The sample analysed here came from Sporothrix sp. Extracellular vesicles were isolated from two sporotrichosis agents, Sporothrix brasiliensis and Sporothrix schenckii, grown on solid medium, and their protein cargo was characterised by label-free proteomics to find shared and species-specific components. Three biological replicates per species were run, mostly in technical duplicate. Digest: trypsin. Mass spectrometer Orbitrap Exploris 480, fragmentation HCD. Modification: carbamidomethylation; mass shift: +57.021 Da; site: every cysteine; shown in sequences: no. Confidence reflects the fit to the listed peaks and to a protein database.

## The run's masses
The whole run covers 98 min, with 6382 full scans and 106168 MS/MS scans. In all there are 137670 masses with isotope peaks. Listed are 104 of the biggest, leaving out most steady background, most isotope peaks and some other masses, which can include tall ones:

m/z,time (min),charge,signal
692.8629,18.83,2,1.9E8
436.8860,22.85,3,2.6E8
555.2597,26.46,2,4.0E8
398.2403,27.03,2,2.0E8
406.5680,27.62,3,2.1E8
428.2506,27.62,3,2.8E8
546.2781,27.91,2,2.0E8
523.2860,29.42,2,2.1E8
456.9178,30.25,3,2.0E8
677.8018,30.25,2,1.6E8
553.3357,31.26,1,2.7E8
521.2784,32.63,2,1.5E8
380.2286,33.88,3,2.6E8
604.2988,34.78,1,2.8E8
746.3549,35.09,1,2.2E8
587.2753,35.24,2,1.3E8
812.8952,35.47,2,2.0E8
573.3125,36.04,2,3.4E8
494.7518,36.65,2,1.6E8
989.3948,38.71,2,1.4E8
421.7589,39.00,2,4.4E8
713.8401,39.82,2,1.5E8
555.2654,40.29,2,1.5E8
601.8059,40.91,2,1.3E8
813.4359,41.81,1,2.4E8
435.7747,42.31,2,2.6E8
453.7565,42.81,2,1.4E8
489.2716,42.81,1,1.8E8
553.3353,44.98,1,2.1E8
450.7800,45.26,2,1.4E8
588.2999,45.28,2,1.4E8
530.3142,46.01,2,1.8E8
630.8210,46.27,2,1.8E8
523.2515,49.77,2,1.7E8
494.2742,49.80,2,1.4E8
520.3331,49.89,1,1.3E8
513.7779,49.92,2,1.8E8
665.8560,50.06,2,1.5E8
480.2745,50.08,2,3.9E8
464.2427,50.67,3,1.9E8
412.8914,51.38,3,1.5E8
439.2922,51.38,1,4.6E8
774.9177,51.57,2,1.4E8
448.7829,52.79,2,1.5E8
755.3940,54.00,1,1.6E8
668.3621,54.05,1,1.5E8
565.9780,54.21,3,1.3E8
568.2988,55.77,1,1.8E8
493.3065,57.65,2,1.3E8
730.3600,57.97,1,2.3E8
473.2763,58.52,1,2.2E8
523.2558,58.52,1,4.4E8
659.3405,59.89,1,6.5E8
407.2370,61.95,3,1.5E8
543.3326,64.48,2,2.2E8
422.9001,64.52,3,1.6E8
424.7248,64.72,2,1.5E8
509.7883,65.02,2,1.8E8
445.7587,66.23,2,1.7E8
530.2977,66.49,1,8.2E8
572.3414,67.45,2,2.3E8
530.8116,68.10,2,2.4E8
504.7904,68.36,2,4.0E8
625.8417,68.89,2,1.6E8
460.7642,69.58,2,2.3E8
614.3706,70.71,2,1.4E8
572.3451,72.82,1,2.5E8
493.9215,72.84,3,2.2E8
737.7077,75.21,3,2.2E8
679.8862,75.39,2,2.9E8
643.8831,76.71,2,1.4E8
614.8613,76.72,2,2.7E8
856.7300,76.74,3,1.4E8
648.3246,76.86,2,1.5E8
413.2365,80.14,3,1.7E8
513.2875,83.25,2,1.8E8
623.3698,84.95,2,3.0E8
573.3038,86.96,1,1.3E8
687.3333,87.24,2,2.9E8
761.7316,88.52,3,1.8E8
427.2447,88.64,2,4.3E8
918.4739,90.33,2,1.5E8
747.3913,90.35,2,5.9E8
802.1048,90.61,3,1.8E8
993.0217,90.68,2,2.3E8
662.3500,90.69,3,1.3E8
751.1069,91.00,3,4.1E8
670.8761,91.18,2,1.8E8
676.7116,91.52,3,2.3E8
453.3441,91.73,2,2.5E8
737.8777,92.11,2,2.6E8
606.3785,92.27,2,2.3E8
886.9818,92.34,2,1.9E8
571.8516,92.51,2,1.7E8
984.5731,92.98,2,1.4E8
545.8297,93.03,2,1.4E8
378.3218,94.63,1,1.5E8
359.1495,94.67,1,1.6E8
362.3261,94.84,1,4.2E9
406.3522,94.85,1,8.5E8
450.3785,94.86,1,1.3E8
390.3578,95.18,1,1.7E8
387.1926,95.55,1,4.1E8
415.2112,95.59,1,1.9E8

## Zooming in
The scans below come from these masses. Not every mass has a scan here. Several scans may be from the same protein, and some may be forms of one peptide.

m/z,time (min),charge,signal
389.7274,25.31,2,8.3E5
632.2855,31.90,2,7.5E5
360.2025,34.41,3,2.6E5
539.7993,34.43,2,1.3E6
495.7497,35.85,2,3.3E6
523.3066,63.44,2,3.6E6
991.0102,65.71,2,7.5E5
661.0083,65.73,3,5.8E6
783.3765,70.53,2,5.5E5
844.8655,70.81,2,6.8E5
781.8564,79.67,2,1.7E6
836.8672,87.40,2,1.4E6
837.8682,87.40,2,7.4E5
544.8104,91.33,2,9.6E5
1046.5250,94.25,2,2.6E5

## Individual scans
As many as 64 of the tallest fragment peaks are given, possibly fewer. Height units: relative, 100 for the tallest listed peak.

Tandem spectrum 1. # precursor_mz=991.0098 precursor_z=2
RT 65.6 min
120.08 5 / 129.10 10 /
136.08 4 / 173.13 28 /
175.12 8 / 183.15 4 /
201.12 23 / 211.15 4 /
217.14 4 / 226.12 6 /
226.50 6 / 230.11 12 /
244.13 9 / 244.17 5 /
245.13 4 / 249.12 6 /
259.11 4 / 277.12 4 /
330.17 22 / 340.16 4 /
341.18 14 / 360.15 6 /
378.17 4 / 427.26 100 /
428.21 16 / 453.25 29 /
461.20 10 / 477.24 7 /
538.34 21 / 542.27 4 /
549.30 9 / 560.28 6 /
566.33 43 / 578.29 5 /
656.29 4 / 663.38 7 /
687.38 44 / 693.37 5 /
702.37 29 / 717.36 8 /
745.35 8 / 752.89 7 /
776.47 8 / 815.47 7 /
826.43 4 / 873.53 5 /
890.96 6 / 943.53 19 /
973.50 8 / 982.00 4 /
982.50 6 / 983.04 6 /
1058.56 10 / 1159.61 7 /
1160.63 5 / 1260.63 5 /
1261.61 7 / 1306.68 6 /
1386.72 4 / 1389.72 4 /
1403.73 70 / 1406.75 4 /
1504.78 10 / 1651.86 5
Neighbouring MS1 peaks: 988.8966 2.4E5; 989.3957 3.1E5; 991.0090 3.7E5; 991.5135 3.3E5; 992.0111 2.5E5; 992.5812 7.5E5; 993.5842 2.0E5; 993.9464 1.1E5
Call: VVEFTPFTDQKPGTSGLR picked at isotope +2 (prob. 90%)
Fragment assignments: 1403.73 -> y13, 687.38 -> y7, 702.37 -> y13++, 943.53 -> y9, 1504.78 -> y14, 461.20 -> int PFTD, 1058.56 -> y10, 717.36 -> int PFTDQK, 175.12 -> y1, 815.47 -> y8, 1159.61 -> y11, 752.89 -> y14++, 477.24 -> int VEFT, 360.15 -> int EFT-H2O, 890.96 -> y16++, 1306.68 -> y12, 1651.86 -> y15, 120.08 -> imm. F, 693.37 -> y13-H2O++, 826.43 -> y15++, 378.17 -> int EFT, 1386.72 -> y13-NH3, 1389.72 -> b12

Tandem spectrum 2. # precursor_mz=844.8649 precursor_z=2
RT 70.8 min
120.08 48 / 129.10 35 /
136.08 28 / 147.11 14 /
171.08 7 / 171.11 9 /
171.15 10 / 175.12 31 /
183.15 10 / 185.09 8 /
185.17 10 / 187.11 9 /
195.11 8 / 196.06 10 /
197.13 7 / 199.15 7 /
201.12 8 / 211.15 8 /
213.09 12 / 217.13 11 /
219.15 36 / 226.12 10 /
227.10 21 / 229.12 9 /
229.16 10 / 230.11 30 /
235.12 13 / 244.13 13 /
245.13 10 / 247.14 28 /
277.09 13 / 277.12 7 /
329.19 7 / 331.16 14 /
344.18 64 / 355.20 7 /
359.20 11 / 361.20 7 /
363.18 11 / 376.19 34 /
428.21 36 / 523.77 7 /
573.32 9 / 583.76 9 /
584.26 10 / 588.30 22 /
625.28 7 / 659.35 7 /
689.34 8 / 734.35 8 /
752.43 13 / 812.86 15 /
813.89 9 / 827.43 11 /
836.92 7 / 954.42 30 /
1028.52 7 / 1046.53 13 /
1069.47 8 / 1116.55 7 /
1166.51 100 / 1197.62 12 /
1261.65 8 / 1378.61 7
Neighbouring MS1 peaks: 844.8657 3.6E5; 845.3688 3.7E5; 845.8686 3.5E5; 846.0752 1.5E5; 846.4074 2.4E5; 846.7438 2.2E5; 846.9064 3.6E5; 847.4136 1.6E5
Call: VFEM(ox)PDGYNQMWR (prob. 99%)
Fragment assignments: 1166.51 -> y9, 120.08 -> imm. F, 219.15 -> a2, 376.19 -> b3, 175.12 -> y1, 954.42 -> y7, 247.14 -> b2, 136.08 -> imm. Y, 812.86 -> precursor-CH4SO++, 584.26 -> y9++ M+1, 583.76 -> y9++, 1069.47 -> y8, 734.35 -> y5, 361.20 -> y2

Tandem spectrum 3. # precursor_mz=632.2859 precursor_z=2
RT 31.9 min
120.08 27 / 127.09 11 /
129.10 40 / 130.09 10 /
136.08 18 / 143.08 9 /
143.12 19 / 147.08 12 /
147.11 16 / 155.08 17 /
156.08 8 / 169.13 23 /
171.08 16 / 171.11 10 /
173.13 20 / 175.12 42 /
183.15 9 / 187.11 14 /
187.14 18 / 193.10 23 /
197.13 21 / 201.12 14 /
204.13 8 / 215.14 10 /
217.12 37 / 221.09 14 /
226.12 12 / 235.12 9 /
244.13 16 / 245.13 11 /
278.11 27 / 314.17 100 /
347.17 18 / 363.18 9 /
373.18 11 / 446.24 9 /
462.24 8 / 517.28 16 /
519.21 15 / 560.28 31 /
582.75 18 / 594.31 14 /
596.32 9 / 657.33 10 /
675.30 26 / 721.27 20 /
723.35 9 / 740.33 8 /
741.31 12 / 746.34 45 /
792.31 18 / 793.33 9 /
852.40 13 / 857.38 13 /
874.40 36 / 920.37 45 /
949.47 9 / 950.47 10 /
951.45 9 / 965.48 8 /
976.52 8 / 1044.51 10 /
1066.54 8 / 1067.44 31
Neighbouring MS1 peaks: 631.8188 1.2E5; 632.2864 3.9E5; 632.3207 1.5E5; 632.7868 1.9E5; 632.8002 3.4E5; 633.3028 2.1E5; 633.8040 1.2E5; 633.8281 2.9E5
Call: VPFGAASDGDGDR (prob. 99%)
Fragment assignments: 920.37 -> y10, 175.12 -> y1, 1067.44 -> y11, 120.08 -> imm. F, 169.13 -> a2, 197.13 -> b2, 721.27 -> y7, 582.75 -> y12++, 792.31 -> y8, 347.17 -> y3, 519.21 -> y5, 373.18 -> int PFGA

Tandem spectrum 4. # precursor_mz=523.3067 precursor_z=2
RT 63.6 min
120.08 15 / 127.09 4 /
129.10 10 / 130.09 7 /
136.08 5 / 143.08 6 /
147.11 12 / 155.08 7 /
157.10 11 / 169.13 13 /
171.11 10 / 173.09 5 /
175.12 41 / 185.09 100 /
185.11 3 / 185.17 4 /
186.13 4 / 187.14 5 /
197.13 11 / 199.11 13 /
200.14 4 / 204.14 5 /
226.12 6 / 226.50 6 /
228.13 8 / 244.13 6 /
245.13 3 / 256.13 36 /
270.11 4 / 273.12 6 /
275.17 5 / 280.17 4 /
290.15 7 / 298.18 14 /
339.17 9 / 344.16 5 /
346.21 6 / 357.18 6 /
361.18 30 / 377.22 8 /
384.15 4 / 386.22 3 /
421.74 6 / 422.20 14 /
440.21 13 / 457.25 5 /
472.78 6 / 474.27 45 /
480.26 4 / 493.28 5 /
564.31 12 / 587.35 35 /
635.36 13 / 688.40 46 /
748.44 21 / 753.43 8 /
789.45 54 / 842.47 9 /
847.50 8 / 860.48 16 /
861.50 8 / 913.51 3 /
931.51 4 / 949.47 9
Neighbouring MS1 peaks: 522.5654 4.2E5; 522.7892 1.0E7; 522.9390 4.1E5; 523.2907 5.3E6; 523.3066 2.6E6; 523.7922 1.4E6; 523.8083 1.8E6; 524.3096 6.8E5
Call: TPVLAAFAAGK (prob. 99%)
Fragment assignments: 748.44 -> y8, 120.08 -> imm. F, 298.18 -> b3, 635.36 -> y7, 199.11 -> b2, 147.11 -> y1, 564.31 -> y6, 171.11 -> a2, 129.10 -> y1-H2O, 842.47 -> b9, 753.43 -> b8-H2O, 847.50 -> y9, 290.15 -> int AAF, 130.09 -> y1-NH3, 346.21 -> y4, 472.78 -> y10++, 275.17 -> y3, 493.28 -> y5, 204.14 -> y2, 186.13 -> y2-H2O, 280.17 -> b3-H2O

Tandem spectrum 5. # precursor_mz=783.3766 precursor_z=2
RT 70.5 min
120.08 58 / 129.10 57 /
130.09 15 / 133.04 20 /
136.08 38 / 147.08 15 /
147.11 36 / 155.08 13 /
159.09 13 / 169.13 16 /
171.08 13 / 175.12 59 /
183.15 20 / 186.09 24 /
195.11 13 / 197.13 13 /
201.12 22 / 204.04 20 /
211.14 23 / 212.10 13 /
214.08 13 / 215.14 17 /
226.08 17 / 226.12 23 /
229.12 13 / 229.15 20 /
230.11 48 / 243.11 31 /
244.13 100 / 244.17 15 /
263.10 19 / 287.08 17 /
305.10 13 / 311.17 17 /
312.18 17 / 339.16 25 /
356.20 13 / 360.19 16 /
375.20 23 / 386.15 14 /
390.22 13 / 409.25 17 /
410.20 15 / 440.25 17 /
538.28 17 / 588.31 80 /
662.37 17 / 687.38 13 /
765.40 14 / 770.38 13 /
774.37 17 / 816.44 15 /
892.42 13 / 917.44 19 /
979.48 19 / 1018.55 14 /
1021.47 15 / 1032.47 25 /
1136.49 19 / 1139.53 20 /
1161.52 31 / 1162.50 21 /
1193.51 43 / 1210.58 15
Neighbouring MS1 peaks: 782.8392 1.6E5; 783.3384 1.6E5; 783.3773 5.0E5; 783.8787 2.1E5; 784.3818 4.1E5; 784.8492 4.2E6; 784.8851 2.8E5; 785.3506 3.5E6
Call: QNLACYEVPTGWK (prob. 99%)
Fragment assignments: 588.31 -> y5, 129.10 -> y1-H2O, 1193.51 -> y10-NH3, 136.08 -> imm. Y, 147.11 -> y1, 243.11 -> b2, 339.16 -> b3-NH3, 1139.53 -> y9, 133.04 -> imm. C(cam), 979.48 -> y8, 774.37 -> precursor-H2O++, 226.08 -> b2-NH3, 130.09 -> y1-NH3, 816.44 -> y7, 1210.58 -> y10, 410.20 -> b4-NH3, 390.22 -> y3, 159.09 -> imm. W, 687.38 -> y6, 356.20 -> b3

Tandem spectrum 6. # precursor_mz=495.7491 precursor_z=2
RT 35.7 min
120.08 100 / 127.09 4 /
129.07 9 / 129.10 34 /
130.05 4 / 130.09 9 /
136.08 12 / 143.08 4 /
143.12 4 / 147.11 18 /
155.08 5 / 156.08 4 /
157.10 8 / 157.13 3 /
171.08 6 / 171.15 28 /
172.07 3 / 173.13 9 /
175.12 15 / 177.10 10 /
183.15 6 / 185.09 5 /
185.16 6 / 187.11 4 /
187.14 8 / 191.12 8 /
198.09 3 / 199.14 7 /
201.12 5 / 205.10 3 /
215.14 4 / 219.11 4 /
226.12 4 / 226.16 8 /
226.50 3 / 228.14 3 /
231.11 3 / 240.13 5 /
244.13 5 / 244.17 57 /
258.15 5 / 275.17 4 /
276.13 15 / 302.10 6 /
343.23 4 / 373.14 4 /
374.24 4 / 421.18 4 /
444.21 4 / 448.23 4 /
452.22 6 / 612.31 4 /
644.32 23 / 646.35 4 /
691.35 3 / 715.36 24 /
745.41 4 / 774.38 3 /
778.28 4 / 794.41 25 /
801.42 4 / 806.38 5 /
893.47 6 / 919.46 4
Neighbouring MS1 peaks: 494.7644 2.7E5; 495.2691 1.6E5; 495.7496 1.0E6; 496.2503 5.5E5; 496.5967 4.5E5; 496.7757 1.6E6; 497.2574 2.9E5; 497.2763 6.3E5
Call: AGFAGEDVPK (prob. 99%)
Fragment assignments: 120.08 -> imm. F, 244.17 -> y2, 129.10 -> y1-H2O, 715.36 -> y7, 644.32 -> y6, 147.11 -> y1, 276.13 -> b3, 177.10 -> int GF-CO, 130.09 -> y1-NH3, 129.07 -> b2, 226.16 -> y2-H2O, 191.12 -> int FA-CO, 302.10 -> int GED, 373.14 -> int AGED, 919.46 -> y9, 343.23 -> y3, 219.11 -> int FA, 205.10 -> int GF

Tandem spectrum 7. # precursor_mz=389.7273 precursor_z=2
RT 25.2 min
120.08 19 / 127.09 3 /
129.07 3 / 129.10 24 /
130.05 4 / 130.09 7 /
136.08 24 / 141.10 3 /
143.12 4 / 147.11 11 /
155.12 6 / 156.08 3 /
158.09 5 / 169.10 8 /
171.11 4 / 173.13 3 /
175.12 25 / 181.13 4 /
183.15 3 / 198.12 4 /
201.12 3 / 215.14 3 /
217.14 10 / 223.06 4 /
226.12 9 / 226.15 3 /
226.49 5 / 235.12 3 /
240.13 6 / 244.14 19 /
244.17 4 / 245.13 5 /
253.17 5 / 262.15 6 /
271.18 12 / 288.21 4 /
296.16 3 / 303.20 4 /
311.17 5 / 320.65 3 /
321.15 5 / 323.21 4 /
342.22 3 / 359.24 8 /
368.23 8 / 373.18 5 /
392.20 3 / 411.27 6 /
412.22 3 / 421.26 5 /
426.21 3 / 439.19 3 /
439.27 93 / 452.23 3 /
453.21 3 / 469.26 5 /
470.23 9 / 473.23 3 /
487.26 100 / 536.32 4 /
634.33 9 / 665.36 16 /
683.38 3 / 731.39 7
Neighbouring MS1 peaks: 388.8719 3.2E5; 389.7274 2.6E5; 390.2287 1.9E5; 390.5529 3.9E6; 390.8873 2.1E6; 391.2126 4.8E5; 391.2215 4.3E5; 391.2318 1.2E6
Call: IGAAYGVK (prob. 90%)
Fragment assignments: 129.10 -> y1-H2O, 136.08 -> imm. Y, 665.36 -> y7, 147.11 -> y1, 130.09 -> y1-NH3, 143.12 -> a2, 171.11 -> b2, 303.20 -> y3, 296.16 -> y6-NH3++

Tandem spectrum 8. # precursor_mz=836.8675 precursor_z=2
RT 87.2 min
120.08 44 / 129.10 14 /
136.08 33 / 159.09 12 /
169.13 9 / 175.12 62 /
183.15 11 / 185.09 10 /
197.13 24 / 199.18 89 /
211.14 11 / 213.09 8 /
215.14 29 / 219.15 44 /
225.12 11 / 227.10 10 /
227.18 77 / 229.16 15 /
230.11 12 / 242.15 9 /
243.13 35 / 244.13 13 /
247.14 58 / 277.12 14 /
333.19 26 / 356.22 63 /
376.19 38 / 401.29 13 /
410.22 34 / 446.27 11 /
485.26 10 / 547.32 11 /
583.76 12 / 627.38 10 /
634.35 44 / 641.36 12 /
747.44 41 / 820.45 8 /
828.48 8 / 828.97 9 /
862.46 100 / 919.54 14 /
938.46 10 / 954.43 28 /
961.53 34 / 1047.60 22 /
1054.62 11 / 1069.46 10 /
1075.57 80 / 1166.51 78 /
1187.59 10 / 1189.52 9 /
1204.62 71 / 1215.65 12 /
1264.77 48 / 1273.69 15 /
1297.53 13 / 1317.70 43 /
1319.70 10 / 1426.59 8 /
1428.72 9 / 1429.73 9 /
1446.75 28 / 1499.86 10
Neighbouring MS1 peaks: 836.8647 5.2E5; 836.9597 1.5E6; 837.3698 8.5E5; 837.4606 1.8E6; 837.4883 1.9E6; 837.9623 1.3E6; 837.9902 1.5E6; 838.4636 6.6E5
Against scan 2, the neutral mass is about 15.99 Da lighter. Recurring here: that scan's b2, b3, y1, y7, y8, y9 and y9++.
Call: VFEMPDGYNQMWR (prob. 99%)
Fragment assignments: 1166.51 -> y9, 175.12 -> y1, 247.14 -> b2, 219.15 -> a2, 120.08 -> imm. F, 376.19 -> b3, 136.08 -> imm. Y, 954.43 -> y7, 159.09 -> imm. W, 583.76 -> y9++, 1069.46 -> y8, 1426.59 -> y11

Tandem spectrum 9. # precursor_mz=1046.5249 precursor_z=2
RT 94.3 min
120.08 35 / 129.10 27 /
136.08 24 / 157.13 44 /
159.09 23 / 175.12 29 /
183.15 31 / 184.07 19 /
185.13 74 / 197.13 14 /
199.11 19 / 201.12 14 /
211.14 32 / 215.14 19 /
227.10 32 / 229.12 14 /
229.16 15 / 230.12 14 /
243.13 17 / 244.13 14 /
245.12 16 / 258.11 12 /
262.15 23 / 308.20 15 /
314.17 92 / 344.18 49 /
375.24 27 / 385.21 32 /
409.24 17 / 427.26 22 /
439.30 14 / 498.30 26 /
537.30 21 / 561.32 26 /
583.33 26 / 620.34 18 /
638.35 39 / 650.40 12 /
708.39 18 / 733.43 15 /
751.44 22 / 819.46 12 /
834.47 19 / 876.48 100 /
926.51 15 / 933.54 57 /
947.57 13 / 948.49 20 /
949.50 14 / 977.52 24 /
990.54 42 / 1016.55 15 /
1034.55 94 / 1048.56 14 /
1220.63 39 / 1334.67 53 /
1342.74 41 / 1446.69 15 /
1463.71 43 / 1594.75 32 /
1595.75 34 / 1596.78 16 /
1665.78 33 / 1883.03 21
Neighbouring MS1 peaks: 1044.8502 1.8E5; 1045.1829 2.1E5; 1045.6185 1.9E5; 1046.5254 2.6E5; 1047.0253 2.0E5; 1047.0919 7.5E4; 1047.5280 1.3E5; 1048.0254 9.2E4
Call: AIEIAMENWGTPAFWLSR (prob. 99%)
Fragment assignments: 876.48 -> y7, 1034.55 -> y9, 314.17 -> b3, 185.13 -> b2, 1334.67 -> y11, 157.13 -> a2, 1463.71 -> y12, 1220.63 -> y10, 120.08 -> imm. F, 1595.75 -> y13 M+1, 1665.78 -> y14, 1594.75 -> y13, 175.12 -> y1, 375.24 -> y3, 561.32 -> y4, 498.30 -> b5, 977.52 -> y8, 262.15 -> y2, 159.09 -> imm. W, 427.26 -> b4, 199.11 -> int TP, 215.14 -> int IE-CO, 708.39 -> y5, 243.13 -> int IE, 409.24 -> b4-H2O, 1446.69 -> y12-NH3, 201.12 -> int LS

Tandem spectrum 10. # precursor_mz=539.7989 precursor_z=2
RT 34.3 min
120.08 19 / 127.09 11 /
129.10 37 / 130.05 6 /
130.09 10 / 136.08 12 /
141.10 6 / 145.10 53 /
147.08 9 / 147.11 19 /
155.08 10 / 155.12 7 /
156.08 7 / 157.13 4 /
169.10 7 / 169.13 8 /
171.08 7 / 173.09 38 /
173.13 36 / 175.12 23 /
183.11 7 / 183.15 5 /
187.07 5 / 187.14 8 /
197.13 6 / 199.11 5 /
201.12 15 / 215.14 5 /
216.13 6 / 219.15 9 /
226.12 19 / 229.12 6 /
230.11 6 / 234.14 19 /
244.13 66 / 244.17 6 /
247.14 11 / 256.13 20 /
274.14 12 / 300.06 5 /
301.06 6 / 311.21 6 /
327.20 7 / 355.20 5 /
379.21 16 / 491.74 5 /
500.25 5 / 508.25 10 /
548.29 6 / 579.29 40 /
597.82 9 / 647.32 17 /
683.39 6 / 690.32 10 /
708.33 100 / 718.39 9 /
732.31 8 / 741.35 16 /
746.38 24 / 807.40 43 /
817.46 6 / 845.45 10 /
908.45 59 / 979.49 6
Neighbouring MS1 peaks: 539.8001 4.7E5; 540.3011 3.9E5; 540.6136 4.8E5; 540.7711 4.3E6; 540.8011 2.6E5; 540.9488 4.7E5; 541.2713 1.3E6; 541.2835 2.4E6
Call: REDVFVVSK (prob. 85%)
Fragment assignments: 129.10 -> y1-H2O, 746.38 -> b6, 120.08 -> imm. F, 234.14 -> y2, 147.11 -> y1, 647.32 -> b5, 845.45 -> b7, 130.09 -> y1-NH3, 718.39 -> a6, 817.46 -> a7, 216.13 -> y2-H2O, 500.25 -> b4

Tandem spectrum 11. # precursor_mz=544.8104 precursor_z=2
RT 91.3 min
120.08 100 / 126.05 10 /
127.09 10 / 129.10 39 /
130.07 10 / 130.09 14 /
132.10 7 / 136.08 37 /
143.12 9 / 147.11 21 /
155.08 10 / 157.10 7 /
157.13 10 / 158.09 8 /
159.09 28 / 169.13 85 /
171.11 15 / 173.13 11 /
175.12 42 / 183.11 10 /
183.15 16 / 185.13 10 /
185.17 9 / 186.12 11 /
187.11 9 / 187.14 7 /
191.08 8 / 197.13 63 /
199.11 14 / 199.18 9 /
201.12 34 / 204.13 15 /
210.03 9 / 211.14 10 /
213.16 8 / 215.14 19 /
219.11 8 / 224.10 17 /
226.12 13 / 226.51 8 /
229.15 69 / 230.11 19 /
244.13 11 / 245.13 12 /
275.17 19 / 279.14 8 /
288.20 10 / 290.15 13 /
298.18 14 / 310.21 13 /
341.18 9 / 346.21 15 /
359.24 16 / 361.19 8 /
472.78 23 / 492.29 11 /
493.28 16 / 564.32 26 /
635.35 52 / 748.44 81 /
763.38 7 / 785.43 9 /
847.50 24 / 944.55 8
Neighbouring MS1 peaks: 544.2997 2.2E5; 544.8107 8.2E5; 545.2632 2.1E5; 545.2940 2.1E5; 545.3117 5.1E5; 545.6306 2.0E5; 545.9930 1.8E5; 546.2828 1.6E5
Against scan 4, the neutral mass is about 43.01 Da heavier. Recurring here: that scan's y3, y4, y5, y6, y7, y8, y9 and y10++. Shifted by that mass: scan 4's b3 to 341.18.
Call: (carb)-TPVLAAFAAGK (prob. 90%)
Fragment assignments: 120.08 -> imm. F, 748.44 -> y8, 635.35 -> y7, 129.10 -> y1-H2O, 564.32 -> y6, 847.50 -> y9, 472.78 -> y10++, 147.11 -> y1, 275.17 -> y3, 224.10 -> b2-H2O, 493.28 -> y5, 204.13 -> y2, 346.21 -> y4, 130.09 -> y1-NH3, 290.15 -> int AAF, 310.21 -> int PVL, 186.12 -> y2-H2O, 341.18 -> b3, 187.11 -> y2-NH3, 361.19 -> int AAFA, 944.55 -> y10

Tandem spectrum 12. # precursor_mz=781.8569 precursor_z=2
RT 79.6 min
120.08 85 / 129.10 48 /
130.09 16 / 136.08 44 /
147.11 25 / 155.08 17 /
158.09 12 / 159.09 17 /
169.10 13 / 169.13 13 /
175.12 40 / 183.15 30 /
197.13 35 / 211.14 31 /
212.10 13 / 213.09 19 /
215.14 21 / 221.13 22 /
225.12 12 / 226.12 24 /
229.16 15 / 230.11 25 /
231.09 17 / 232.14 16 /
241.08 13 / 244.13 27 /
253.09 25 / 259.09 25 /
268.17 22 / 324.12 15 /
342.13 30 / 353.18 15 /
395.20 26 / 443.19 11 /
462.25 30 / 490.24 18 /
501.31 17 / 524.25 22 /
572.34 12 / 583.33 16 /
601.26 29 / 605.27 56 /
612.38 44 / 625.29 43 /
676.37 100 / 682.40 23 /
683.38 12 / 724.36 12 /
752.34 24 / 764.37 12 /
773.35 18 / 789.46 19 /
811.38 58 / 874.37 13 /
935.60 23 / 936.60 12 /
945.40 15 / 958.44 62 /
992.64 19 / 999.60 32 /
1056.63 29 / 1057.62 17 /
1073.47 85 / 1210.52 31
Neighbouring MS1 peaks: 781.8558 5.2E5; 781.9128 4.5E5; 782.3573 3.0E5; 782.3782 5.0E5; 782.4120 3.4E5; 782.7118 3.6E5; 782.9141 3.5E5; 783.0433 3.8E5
Call: (pyro)-QIQHDFWTEYGR (prob. 99%)
Fragment assignments: 1073.47 -> y8, 120.08 -> imm. F, 958.44 -> y7, 811.38 -> y6, 605.27 -> b5, 136.08 -> imm. Y, 625.29 -> y5, 175.12 -> y1, 197.13 -> a2, 1210.52 -> y9, 462.25 -> a4, 395.20 -> y3, 253.09 -> int HD, 752.34 -> b6, 524.25 -> y4, 490.24 -> b4, 159.09 -> imm. W, 232.14 -> y2, 353.18 -> b3, 225.12 -> b2, 158.09 -> y1-NH3

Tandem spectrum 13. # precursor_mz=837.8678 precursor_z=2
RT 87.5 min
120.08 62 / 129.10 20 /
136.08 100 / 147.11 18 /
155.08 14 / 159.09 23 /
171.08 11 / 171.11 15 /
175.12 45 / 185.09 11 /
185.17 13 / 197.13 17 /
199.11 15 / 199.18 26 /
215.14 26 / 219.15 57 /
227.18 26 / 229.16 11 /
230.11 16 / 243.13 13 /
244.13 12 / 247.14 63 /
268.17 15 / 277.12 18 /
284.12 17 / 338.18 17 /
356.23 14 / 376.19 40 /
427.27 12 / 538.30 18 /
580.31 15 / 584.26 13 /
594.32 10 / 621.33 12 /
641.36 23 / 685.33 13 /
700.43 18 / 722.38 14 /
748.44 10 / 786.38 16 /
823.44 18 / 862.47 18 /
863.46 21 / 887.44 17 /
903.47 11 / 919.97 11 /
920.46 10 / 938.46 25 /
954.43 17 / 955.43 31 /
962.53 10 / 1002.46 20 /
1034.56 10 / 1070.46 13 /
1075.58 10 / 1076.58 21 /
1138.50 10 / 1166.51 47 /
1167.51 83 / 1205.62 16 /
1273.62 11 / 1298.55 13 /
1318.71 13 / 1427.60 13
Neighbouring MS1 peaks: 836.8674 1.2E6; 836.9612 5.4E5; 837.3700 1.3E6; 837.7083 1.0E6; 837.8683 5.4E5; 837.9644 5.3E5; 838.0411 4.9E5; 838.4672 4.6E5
Call: VFEMPDGYNQMWR picked at isotope +2 (prob. 45%); VFEMPDGYN(deam)QMWR picked at isotope +1 (prob. 10%)
Fragment assignments, assuming the first: 136.08 -> imm. Y, 1167.51 -> y9 M+1, 247.14 -> b2, 120.08 -> imm. F, 219.15 -> a2, 1166.51 -> y9, 175.12 -> y1, 376.19 -> b3, 955.43 -> y7 M+1, 159.09 -> imm. W, 954.43 -> y7

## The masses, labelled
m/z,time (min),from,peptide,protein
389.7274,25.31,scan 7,IGAAYGVK,PGM2
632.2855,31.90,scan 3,VPFGAASDGDGDR,PGM2
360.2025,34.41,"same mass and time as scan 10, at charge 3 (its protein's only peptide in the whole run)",REDVFVVSK,H/ACA snoRNP pseudouridylase subunit (A0ABP0DZB4) (rests on one peptide)
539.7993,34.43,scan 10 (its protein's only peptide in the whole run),REDVFVVSK,H/ACA snoRNP pseudouridylase subunit (A0ABP0DZB4) (rests on one peptide)
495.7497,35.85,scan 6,AGFAGEDVPK,ARP4
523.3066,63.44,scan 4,TPVLAAFAAGK,ARP4
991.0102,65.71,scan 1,VVEFTPFTDQKPGTSGLR picked at isotope +2,PGM2
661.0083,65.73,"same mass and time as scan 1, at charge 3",VVEFTPFTDQKPGTSGLR picked at isotope +2,PGM2
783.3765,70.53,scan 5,QNLACYEVPTGWK,PGM2
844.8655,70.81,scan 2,VFEM(ox)PDGYNQMWR,ARP4
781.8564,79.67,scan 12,(pyro)-QIQHDFWTEYGR,PGM2
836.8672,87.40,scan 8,VFEMPDGYNQMWR,ARP4
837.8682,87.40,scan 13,VFEMPDGYNQMWR picked at isotope +2 (only a guess),"ARP4, if the peptide is right"
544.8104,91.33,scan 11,(carb)-TPVLAAFAAGK,ARP4
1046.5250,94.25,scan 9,AIEIAMENWGTPAFWLSR,ARP4

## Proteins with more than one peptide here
- Scans 1, 3, 5, 7 and 12: 5 peptides of phosphoglucomutase (alpha-D-glucose-1,6-bisphosphate-dependent) (PGM2, A0ABP0DSL0, Sporothrix epigloea). These scans cover residues 5-22, 74-81, 273-285, 339-351 and 409-420 of its 555 residues.
- Scans 2, 4, 6, 8, 9 and 11: 4 peptides of Actin-related protein 4 (ARP4, A0ABP0AR30, Sporothrix eucalyptigena). These scans cover residues 37-46, 171-199 and 330-342 of its 510 residues. Scan 13 may belong here too.